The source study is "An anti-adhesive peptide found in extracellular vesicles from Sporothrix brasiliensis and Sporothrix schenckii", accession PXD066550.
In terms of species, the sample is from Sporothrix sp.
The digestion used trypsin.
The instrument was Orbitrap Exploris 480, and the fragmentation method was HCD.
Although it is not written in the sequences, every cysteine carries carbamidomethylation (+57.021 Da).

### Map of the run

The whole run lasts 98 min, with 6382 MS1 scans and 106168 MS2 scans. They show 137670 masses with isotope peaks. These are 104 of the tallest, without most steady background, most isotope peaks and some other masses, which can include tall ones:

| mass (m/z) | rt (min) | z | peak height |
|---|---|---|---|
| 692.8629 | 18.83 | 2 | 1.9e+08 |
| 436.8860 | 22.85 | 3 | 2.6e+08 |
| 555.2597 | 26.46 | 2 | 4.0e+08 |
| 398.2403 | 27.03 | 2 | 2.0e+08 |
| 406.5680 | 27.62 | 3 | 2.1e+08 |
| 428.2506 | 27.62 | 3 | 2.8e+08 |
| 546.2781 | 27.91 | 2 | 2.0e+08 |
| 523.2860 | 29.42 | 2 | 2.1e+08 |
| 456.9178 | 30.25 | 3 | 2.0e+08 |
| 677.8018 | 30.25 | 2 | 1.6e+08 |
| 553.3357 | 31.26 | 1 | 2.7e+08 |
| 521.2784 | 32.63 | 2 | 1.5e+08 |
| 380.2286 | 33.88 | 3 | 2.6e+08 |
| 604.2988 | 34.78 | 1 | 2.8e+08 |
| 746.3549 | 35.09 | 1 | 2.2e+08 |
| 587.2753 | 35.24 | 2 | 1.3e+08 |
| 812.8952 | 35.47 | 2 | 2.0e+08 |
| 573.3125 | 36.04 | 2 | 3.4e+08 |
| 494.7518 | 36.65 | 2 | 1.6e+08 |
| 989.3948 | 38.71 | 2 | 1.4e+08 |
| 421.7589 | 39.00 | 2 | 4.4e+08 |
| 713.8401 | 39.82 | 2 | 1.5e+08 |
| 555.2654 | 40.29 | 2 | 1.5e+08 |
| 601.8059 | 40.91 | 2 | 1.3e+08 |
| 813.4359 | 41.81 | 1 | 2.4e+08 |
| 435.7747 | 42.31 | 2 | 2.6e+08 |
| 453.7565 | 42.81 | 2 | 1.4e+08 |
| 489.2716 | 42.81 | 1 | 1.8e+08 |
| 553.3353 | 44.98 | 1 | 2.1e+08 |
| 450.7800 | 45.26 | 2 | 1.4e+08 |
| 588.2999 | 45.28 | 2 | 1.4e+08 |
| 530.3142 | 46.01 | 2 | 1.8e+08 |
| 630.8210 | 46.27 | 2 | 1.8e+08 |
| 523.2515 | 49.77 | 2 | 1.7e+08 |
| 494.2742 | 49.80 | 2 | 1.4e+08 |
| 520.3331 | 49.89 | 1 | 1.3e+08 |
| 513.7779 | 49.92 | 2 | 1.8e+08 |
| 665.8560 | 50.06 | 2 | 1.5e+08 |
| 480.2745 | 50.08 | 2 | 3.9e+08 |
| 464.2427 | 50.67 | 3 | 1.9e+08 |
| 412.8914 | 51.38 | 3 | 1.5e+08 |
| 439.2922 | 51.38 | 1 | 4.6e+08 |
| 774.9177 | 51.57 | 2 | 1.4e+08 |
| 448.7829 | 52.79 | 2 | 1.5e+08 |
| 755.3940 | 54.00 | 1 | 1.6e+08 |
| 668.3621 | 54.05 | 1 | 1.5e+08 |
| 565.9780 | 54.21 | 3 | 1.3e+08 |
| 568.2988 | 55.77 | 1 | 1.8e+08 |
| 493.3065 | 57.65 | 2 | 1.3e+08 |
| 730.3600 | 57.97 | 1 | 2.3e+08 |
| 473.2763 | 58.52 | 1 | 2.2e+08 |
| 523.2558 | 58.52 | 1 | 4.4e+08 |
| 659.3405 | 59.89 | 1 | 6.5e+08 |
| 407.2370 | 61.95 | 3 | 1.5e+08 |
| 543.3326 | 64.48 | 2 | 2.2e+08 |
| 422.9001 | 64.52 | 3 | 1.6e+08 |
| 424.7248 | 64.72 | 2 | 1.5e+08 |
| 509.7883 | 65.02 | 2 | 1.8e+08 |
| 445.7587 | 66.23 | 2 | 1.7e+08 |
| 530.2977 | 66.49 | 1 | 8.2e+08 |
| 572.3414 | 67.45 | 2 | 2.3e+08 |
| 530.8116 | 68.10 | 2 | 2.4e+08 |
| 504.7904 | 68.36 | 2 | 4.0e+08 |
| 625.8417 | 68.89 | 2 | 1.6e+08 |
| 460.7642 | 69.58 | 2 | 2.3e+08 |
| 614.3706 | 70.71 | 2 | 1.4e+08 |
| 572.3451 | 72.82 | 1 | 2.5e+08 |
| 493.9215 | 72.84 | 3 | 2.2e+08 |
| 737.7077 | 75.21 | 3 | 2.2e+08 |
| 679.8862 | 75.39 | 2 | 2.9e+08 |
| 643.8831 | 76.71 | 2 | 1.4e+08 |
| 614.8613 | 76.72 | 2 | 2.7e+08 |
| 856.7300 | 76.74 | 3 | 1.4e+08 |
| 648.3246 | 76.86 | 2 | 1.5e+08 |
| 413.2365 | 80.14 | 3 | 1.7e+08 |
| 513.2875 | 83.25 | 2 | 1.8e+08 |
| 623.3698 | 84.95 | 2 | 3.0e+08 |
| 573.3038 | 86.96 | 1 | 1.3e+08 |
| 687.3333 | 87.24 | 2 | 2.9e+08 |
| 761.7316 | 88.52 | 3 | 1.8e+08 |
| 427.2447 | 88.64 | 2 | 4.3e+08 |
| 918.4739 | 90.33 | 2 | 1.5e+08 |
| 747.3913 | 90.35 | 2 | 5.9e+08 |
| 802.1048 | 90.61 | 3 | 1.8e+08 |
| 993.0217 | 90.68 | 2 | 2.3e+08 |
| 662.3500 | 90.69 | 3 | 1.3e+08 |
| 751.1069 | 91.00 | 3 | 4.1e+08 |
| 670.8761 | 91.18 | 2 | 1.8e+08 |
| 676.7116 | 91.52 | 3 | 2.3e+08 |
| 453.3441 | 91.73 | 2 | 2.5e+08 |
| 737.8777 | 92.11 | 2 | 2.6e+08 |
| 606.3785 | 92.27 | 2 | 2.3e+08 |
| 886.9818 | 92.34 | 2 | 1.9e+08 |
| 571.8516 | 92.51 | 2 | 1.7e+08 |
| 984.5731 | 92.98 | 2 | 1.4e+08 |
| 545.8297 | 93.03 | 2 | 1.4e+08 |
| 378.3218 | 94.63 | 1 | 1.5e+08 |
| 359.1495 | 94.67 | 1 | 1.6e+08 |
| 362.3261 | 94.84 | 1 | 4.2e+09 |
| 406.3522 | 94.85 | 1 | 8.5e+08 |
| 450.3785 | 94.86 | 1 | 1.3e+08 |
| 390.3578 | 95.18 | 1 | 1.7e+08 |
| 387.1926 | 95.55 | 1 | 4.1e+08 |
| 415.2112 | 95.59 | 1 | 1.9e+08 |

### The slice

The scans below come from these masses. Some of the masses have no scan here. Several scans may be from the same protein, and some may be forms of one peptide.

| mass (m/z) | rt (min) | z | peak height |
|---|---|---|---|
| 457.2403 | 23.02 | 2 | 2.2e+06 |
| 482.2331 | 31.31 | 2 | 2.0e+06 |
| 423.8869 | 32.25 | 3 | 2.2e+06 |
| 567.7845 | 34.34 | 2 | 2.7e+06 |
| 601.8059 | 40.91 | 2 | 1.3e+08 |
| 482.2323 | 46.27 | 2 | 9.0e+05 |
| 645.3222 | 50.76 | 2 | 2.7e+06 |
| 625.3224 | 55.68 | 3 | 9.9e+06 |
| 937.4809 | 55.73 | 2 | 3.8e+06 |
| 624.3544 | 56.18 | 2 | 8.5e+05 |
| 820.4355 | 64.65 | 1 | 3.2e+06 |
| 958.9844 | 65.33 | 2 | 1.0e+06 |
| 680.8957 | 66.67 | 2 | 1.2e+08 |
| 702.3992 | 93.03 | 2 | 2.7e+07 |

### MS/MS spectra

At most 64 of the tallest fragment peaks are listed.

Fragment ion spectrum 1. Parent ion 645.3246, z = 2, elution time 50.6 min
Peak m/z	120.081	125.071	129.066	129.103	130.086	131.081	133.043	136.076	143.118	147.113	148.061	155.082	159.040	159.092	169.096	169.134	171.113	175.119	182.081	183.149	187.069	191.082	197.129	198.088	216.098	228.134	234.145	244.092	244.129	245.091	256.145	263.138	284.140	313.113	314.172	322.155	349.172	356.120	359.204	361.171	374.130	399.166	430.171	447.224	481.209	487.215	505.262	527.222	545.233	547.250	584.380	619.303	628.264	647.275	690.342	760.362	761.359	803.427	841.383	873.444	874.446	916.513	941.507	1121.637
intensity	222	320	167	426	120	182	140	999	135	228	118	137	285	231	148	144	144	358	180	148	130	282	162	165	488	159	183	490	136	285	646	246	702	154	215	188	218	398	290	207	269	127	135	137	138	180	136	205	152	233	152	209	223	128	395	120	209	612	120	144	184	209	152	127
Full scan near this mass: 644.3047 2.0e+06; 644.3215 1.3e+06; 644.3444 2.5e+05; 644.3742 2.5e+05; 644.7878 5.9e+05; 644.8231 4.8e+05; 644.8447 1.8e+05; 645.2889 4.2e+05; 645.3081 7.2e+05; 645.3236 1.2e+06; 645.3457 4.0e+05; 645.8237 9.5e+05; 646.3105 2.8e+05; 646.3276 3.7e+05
Best candidate: (+43.01)-DSQILANGVDSK
Chance of being right: 85%
Ion assignments: 147.113 y1, 234.145 y2, 349.172 y3, 505.262 y5, 619.303 y6, 690.342 y7, 803.427 y8, 916.513 y9, 159.040 b1, 374.130 b3, 487.215 b4, 129.103 y1-H2O, 130.086 y1-NH3, 356.120 b3-H2O

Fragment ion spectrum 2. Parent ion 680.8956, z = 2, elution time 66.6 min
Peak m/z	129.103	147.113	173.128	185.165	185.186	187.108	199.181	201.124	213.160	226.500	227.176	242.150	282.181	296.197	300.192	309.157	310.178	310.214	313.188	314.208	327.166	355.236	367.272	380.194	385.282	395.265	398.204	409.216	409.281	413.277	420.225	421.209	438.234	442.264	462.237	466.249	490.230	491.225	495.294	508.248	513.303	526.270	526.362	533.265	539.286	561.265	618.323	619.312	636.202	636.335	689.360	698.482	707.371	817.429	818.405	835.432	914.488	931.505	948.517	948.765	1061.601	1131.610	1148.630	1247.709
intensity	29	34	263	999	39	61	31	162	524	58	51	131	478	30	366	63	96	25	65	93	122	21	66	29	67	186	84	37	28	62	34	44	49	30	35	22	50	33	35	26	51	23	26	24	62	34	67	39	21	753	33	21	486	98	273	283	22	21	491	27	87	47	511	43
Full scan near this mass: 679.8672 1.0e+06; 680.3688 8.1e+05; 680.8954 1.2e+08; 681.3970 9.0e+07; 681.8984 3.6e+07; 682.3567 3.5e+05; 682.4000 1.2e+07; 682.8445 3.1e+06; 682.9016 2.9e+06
Best candidate: IVSILQAPTQYK
Chance of being right: 99%
Ion assignments: 147.113 y1, 310.178 y2, 438.234 y3, 539.286 y4, 636.335 y5, 707.371 y6, 835.432 y7, 948.517 y8, 1061.601 y9, 1148.630 y10, 1247.709 y11, 213.160 b2, 300.192 b3, 413.277 b4, 526.362 b5, 129.103 y1-H2O, 420.225 y3-H2O, 421.209 y3-NH3, 618.323 y5-H2O, 619.312 y5-NH3, 689.360 y6-H2O, 817.429 y7-H2O, 818.405 y7-NH3, 409.216 y7-H2O²⁺, 931.505 y8-NH3, 466.249 y8-NH3²⁺, 1131.610 y10-NH3, 282.181 b3-H2O, 395.265 b4-H2O, 185.165 a2, 385.282 a4, 173.128 int(SI-CO), 187.108 int(VS), 199.181 int(IL-CO), 201.124 int(SI), 227.176 int(IL), 242.150 int(LQ), 296.197 int(SIL-H2O), 309.157 int(PTQ-H2O), 313.188 int(LQA), 314.208 int(SIL), 327.166 int(PTQ), 355.236 int(ILQ), 398.204 int(QAPT), 442.264 int(SILQ), 490.230 int(PTQY)

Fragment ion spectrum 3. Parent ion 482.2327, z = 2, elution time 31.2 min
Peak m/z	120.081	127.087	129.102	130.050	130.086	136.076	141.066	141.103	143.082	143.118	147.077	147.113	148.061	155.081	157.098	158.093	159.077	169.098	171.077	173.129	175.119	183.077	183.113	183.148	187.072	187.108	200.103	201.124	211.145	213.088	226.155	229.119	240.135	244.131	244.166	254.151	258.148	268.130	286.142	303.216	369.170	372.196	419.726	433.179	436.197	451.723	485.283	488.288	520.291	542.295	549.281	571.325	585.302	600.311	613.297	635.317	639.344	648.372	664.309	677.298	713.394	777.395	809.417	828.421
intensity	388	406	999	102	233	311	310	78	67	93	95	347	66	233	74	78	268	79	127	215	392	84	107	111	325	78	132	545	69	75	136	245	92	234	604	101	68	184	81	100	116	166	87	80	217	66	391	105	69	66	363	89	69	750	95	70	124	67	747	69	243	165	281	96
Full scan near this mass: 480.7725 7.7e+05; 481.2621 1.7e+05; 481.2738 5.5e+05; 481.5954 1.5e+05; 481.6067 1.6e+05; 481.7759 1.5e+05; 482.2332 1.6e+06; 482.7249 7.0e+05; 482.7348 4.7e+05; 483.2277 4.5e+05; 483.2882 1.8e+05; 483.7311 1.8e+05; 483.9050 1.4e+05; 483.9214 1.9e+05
Best candidate: ADIDLNM(+15.99)R
Chance of being right: 99%
Ion assignments: 175.119 y1, 436.197 y3, 549.281 y4, 664.309 y5, 777.395 y6, 187.072 b2, 158.093 y1-NH3, 485.283 y4-CH4SO, 600.311 y5-CH4SO, 713.394 y6-CH4SO, 828.421 y7-CH4SO, 159.077 a2

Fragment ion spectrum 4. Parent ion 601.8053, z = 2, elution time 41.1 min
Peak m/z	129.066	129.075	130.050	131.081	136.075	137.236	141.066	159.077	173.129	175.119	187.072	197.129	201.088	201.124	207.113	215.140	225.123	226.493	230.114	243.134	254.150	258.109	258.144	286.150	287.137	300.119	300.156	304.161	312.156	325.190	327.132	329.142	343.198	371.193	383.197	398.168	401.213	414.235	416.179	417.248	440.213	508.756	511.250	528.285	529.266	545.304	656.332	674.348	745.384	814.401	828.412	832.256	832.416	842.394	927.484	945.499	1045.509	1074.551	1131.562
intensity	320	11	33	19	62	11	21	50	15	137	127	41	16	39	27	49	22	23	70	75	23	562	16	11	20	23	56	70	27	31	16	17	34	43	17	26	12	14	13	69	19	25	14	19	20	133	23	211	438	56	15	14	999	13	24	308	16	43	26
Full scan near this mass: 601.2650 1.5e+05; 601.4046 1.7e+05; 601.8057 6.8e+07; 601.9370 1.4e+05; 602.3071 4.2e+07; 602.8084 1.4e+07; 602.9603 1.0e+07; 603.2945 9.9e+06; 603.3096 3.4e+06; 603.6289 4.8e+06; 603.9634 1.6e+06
Best candidate: AGELSAEQLER
Chance of being right: 99%
Ion assignments: 175.119 y1, 304.161 y2, 417.248 y3, 545.304 y4, 674.348 y5, 745.384 y6, 832.416 y7, 945.499 y8, 1074.551 y9, 1131.562 y10, 129.066 b2, 258.109 b3, 371.193 b4, 529.266 b6, 286.150 y2-H2O, 287.137 y2-NH3, 656.332 y5-H2O, 814.401 y7-H2O, 927.484 y8-H2O, 440.213 b5-H2O, 511.250 b6-H2O, 230.114 a3, 343.198 a4, 131.081 int(SA-CO), 141.066 int(SA-H2O), 159.077 int(SA), 173.129 int(LS-CO), 187.072 int(GE), 201.088 int(AE), 201.124 int(LS), 215.140 int(EL-CO), 225.123 int(EL-H2O), 243.134 int(EL), 300.156 int(GEL), 416.179 int(SAEQ)

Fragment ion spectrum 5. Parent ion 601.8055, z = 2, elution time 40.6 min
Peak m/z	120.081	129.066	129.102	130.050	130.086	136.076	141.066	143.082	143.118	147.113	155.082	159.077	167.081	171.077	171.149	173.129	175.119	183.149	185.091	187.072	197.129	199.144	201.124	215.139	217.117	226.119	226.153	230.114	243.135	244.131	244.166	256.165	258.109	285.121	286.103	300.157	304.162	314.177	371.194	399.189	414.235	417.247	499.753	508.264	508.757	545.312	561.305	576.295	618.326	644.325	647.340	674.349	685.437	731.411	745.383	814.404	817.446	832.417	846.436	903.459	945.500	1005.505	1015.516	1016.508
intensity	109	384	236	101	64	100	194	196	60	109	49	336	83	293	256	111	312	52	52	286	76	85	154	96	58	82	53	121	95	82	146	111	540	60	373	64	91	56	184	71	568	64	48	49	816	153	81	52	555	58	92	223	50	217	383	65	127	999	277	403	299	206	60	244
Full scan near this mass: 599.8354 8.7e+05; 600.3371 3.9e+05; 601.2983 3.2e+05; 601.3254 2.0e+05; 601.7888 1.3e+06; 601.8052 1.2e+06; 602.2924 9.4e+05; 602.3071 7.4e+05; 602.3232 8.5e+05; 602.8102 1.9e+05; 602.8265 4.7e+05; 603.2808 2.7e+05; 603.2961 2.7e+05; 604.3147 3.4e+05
Same precursor as scan 4. Recurring here: that scan's b4, y1, y2, y3, y5, y6, y7 and y8.
Best candidate: AGELSAEQLER
Chance of being right: 99%
Ion assignments: 175.119 y1, 304.162 y2, 417.247 y3, 674.349 y5, 745.383 y6, 832.417 y7, 945.500 y8, 129.066 b2, 258.109 b3, 371.194 b4, 814.404 y7-H2O, 230.114 a3, 300.157 int(GEL)

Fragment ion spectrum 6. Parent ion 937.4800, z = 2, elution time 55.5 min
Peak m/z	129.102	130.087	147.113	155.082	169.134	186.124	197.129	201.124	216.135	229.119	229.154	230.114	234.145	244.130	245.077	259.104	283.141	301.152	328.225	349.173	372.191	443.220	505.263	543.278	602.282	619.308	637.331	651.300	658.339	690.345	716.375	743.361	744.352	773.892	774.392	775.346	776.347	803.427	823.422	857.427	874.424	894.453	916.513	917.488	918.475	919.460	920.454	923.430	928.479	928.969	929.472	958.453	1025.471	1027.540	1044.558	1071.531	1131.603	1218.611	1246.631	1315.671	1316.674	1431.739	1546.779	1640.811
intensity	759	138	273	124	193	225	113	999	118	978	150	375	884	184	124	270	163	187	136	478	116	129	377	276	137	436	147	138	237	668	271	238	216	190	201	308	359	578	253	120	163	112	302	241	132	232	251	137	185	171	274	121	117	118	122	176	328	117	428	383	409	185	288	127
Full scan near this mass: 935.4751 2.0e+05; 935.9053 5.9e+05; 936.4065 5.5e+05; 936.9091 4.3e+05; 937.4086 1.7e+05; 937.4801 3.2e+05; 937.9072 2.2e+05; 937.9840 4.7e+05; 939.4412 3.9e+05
Against scan 1, this peptide measures about 584.31 Da heavier. The peaks in common include that scan's y1, y2, y3, y5, y6, y7, y8 and y9. Shifted by that mass: that scan's b1 to 743.361 (b7 here), b3 to 958.453 (b9 here), b4 to 1071.531 (b10 here).
Best candidate: DIVDGKDSQILANGVDSK
Chance of being right: 99%
Ion assignments: 147.113 y1, 234.145 y2, 349.173 y3, 505.263 y5, 619.308 y6, 690.345 y7, 803.427 y8, 916.513 y9, 1044.558 y10, 1131.603 y11, 1246.631 y12, 1431.739 y14, 716.375 y14²⁺, 1546.779 y15, 773.892 y15²⁺, 823.422 y16²⁺, 229.119 b2, 443.220 b4, 743.361 b7, 958.453 b9, 1071.531 b10, 1640.811 b16, 129.102 y1-H2O, 130.087 y1-NH3, 216.135 y2-H2O, 602.282 y6-NH3, 1027.540 y10-NH3, 201.124 a2, 928.479 parent-H2O²⁺, 928.969 parent-NH3²⁺, 186.124 int(GK), 244.130 int(KD), 301.152 int(DGK), 774.392 y15²⁺ isotope, 929.472 parent-NH3²⁺ isotope

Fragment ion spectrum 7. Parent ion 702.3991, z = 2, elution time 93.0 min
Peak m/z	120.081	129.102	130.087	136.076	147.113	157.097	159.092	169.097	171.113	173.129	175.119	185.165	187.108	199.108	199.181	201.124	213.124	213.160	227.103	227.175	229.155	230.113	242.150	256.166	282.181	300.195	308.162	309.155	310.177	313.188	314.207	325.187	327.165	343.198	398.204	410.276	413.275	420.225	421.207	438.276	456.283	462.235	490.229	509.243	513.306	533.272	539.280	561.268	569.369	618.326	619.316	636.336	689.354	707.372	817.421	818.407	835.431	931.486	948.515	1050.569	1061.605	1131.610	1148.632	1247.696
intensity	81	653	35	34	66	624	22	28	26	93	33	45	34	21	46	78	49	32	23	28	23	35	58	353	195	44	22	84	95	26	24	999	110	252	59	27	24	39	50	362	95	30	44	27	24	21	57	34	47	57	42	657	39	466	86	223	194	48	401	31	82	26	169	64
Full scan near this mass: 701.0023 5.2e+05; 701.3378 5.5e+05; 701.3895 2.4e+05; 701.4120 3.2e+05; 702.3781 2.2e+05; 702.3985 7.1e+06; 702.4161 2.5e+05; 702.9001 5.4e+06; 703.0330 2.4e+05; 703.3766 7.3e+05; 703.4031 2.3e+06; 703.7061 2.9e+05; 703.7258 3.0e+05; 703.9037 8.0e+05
Compared with scan 2, this peptide measures about 43.01 Da heavier. The peaks in common include that scan's y4, y5, y6, y7, y8, y9, y10 and y11. Shifted by that mass: scan 2's b2 to 256.166, b3 to 343.198, b4 to 456.283, b5 to 569.369.
Best candidate: (+43.01)-IVSILQAPTQYK
Chance of being right: 90%
Ion assignments: 147.113 y1, 310.177 y2, 539.280 y4, 636.336 y5, 707.372 y6, 835.431 y7, 948.515 y8, 1061.605 y9, 1148.632 y10, 1247.696 y11, 157.097 b1, 256.166 b2, 343.198 b3, 456.283 b4, 569.369 b5, 130.087 y1-NH3, 420.225 y3-H2O, 421.207 y3-NH3, 618.326 y5-H2O, 817.421 y7-H2O, 818.407 y7-NH3, 931.486 y8-NH3, 1131.610 y10-NH3, 325.187 b3-H2O, 438.276 b4-H2O, 129.102 a1, 169.097 int(AP), 171.113 int(PT-CO), 173.129 int(SI-CO), 187.108 int(VS), 199.108 int(PT), 199.181 int(IL-CO), 201.124 int(SI), 227.175 int(IL), 230.113 int(TQ), 242.150 int(LQ), 282.181 int(VSI-H2O), 300.195 int(VSI), 309.155 int(PTQ-H2O), 313.188 int(LQA), 314.207 int(SIL), 327.165 int(PTQ), 398.204 int(QAPT), 413.275 int(VSIL), 490.229 int(PTQY), 136.076 immonium Y

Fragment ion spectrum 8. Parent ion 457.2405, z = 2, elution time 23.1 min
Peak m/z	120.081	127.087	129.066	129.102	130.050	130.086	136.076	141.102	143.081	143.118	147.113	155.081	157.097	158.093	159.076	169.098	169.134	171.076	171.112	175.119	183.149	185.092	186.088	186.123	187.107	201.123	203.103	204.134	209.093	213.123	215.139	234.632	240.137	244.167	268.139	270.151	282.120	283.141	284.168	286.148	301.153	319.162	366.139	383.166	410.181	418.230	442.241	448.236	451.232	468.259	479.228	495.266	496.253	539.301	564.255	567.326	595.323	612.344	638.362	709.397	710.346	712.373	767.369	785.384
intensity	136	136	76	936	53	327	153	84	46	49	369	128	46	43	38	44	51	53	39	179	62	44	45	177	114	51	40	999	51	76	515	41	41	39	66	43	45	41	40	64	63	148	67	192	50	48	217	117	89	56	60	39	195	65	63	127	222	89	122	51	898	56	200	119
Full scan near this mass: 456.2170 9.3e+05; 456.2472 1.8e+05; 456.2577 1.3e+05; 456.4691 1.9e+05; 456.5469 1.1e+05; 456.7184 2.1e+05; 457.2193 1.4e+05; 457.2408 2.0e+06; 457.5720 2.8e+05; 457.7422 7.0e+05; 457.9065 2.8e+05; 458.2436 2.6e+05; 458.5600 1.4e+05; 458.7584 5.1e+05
Best candidate: (-17.03)-QRDIVDGK
Chance of being right: 99%
Ion assignments: 147.113 y1, 204.134 y2, 319.162 y3, 418.230 y4, 268.139 b2, 383.166 b3, 496.253 b4, 595.323 b5, 710.346 b6, 767.369 b7, 129.102 y1-H2O, 130.086 y1-NH3, 186.123 y2-H2O, 187.107 y2-NH3, 301.153 y3-H2O, 366.139 b3-NH3, 479.228 b4-NH3, 468.259 a4, 567.326 a5, 448.236 parent-H2O²⁺

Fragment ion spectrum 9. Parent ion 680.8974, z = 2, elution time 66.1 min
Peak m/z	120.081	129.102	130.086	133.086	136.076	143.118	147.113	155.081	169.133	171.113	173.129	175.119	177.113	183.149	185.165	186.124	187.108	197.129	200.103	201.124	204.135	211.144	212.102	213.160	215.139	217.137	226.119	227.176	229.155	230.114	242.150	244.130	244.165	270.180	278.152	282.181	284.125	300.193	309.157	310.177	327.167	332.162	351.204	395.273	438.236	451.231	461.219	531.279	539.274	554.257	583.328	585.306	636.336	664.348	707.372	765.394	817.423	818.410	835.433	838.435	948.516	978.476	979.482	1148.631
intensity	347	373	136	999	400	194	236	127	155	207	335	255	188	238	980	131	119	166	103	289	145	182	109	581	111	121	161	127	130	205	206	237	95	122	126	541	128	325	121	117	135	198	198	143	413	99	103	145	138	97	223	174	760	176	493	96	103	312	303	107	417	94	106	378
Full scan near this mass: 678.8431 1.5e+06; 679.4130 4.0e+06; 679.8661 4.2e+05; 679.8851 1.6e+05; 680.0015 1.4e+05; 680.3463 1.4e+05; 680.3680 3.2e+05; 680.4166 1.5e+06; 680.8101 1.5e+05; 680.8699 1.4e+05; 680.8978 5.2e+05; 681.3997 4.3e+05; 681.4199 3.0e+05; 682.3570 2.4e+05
The same precursor as scan 2. The peaks in common include that scan's y1, y2, y3, y5, y6, y7, y8 and y10.
Best candidate: IVSILQAPTQYK
Chance of being right: 99%
Ion assignments: 147.113 y1, 310.177 y2, 438.236 y3, 636.336 y5, 707.372 y6, 835.433 y7, 948.516 y8, 1148.631 y10, 213.160 b2, 300.193 b3, 129.102 y1-H2O, 130.086 y1-NH3, 817.423 y7-H2O, 818.410 y7-NH3, 282.181 b3-H2O, 185.165 a2, 173.129 int(SI-CO), 187.108 int(VS), 200.103 int(QA), 201.124 int(SI), 212.102 int(TQ-H2O), 227.176 int(IL), 230.114 int(TQ), 242.150 int(LQ), 309.157 int(PTQ-H2O), 327.167 int(PTQ), 136.076 immonium Y

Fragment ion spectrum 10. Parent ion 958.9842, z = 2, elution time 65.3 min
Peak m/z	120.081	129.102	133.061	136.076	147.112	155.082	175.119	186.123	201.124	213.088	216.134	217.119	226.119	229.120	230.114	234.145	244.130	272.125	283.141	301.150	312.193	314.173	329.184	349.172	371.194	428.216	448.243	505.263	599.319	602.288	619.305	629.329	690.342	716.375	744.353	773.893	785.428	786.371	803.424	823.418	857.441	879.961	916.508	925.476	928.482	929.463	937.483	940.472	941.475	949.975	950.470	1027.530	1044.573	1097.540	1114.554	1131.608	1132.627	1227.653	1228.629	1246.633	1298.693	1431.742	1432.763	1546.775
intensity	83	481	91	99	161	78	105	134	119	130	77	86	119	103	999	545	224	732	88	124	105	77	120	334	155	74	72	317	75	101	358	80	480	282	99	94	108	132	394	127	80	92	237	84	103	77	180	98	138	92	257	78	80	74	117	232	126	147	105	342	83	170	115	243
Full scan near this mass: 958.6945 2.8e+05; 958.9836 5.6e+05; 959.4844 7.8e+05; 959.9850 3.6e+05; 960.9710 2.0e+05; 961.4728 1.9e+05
Relative to scan 6, this peptide measures about 43.01 Da heavier. Shared peaks include that scan's y10, y11, y12, y14, y14²⁺, y15, y15²⁺ and y16²⁺. Moved by the same mass: that scan's b2 to 272.125, b7 to 786.371, b10 to 1114.554.
Best candidate: (+43.01)-DIVDGKDSQILANGVDSK
Chance of being right: 90%
Ion assignments: 147.112 y1, 234.145 y2, 349.172 y3, 448.243 y4, 505.263 y5, 619.305 y6, 690.342 y7, 803.424 y8, 916.508 y9, 1044.573 y10, 1131.608 y11, 1246.633 y12, 1431.742 y14, 716.375 y14²⁺, 1546.775 y15, 773.893 y15²⁺, 823.418 y16²⁺, 879.961 y17²⁺, 272.125 b2, 371.194 b3, 786.371 b7, 1114.554 b10, 129.102 y1-H2O, 216.134 y2-H2O, 217.119 y2-NH3, 602.288 y6-NH3, 785.428 y8-H2O, 1027.530 y10-NH3, 1228.629 y12-H2O, 244.130 a2, 949.975 parent-H2O²⁺, 950.470 parent-NH3²⁺, 186.123 int(GK), 301.150 int(DGK), 329.184 int(SQI)

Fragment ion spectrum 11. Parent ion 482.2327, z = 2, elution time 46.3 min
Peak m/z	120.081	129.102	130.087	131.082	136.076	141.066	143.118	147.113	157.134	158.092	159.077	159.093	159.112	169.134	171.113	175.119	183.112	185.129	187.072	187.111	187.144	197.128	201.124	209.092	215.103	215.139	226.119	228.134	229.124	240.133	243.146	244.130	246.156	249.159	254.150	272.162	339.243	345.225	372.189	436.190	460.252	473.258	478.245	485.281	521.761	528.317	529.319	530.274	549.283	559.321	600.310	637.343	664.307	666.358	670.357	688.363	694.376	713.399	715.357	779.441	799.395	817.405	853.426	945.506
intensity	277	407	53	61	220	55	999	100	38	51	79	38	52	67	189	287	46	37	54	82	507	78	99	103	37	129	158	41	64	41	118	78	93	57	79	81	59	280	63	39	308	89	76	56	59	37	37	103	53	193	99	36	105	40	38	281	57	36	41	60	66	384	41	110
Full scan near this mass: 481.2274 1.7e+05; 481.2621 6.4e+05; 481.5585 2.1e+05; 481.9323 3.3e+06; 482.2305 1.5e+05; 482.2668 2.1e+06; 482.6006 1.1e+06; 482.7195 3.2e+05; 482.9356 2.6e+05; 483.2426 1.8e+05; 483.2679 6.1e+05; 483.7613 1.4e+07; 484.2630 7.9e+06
Same precursor as scan 3, but 15 min later. The peaks in common include scan 3's b2, y1, y3, y4 and y5.
Best candidate: ADIDLNM(+15.99)R
Chance of being right: 90%
Ion assignments: 175.119 y1, 436.190 y3, 549.283 y4, 664.307 y5, 187.072 b2, 158.092 y1-NH3, 485.281 y4-CH4SO, 600.310 y5-CH4SO, 713.399 y6-CH4SO, 159.077 a2, 272.162 a3
Likely co-fragmented peptide: GLTINKEEVDVAR (3+), giving 171.113 b2, 246.156 y2, 345.225 y3, 460.252 y4, 559.321 y5, 688.363 y6, 817.405 y7, 945.506 y8

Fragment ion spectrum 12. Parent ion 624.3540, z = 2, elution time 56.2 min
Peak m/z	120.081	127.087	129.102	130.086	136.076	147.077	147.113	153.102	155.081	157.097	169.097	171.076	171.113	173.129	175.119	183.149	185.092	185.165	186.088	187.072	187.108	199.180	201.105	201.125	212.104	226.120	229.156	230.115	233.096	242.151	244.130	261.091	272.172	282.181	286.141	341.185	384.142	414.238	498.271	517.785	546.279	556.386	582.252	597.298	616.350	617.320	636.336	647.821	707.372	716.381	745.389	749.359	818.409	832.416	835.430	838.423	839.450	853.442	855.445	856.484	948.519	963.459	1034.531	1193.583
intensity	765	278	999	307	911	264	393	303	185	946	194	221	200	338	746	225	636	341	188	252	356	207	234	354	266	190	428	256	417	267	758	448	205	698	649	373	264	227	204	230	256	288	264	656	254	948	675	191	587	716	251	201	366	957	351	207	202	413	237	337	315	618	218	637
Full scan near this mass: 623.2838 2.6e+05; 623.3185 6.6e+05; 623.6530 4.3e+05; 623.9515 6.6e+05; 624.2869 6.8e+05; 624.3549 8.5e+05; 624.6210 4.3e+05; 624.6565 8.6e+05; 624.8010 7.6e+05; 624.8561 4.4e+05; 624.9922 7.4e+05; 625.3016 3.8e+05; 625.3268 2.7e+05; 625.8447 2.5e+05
Against scan 2, this peptide measures about 113.08 Da lighter. Shared peaks include that scan's y1, y5, y6, y7 and y8. Moved by the same mass: that scan's b3 to 187.108 (b2 here).
Best candidate: VSILQAPTQYK
Chance of being right: 99%
Ion assignments: 147.113 y1, 636.336 y5, 707.372 y6, 835.430 y7, 948.519 y8, 187.108 b2, 129.102 y1-H2O, 130.086 y1-NH3, 818.409 y7-NH3, 169.097 b2-H2O, 282.181 b3-H2O, 136.076 immonium Y

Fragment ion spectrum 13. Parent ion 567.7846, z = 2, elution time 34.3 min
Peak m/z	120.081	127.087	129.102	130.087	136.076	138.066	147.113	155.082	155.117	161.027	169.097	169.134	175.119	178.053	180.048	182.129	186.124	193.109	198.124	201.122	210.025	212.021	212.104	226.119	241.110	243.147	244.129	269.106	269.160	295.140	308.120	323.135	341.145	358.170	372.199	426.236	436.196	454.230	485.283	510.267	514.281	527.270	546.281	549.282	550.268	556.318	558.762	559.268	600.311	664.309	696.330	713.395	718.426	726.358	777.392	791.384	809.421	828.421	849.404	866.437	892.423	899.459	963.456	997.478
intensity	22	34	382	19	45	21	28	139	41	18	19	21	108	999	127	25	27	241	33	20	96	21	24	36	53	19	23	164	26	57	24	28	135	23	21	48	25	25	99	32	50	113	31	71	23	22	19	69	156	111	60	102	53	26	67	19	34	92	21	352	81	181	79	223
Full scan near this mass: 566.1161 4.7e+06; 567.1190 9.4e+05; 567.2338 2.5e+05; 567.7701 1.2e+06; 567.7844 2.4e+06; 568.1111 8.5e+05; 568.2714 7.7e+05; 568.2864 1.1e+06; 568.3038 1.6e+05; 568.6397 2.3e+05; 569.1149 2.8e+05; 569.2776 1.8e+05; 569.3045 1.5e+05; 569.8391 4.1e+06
Compared with scan 3, this peptide measures about 171.10 Da heavier. The peaks in common include scan 3's y1, y3, y4, y5 and y6. Shifted by that mass: scan 3's b2 to 358.170 (b3 here).
Best candidate: (+43.01)-KADIDLNM(+15.99)R
Chance of being right: 85%
Ion assignments: 175.119 y1, 436.196 y3, 549.282 y4, 664.309 y5, 777.392 y6, 892.423 y7, 963.456 y8, 243.147 b2, 358.170 b3, 372.199 y3-CH4SO, 485.283 y4-CH4SO, 600.311 y5-CH4SO, 713.395 y6-CH4SO, 828.421 y7-CH4SO, 899.459 y8-CH4SO, 226.119 b2-NH3, 341.145 b3-NH3, 454.230 b4-NH3, 559.268 parent-NH3²⁺

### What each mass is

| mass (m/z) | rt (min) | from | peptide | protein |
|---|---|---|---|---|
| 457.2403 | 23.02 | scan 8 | (-17.03)-QRDIVDGK | RPS18 |
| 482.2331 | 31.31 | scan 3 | ADIDLNM(+15.99)R | RPS18 |
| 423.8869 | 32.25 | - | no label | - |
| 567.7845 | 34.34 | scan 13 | (+43.01)-KADIDLNM(+15.99)R | RPS18 |
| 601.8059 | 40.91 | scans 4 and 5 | AGELSAEQLER | RPS18 |
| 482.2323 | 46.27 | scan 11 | ADIDLNM(+15.99)R | RPS18 |
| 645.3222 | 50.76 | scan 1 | (+43.01)-DSQILANGVDSK | RPS18 |
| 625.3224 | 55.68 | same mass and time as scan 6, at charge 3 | DIVDGKDSQILANGVDSK | RPS18 |
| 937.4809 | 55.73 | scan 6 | DIVDGKDSQILANGVDSK | RPS18 |
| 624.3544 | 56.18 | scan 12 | VSILQAPTQYK | RPS18 |
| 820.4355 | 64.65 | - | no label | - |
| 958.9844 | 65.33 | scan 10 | (+43.01)-DIVDGKDSQILANGVDSK | RPS18 |
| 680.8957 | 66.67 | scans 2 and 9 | IVSILQAPTQYK | RPS18 |
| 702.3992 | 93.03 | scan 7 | (+43.01)-IVSILQAPTQYK | RPS18 |

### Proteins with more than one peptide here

- Scans 1, 2, 3, 4, 5, 6, 7, 8, 9, 10, 11, 12 and 13: 8 peptides of Ribosomal 40S subunit protein S18B (RPS18, A0ABP0BFE0, Sporothrix eucalyptigena). These scans cover residues 49-80 and 89-108 of its 156 residues.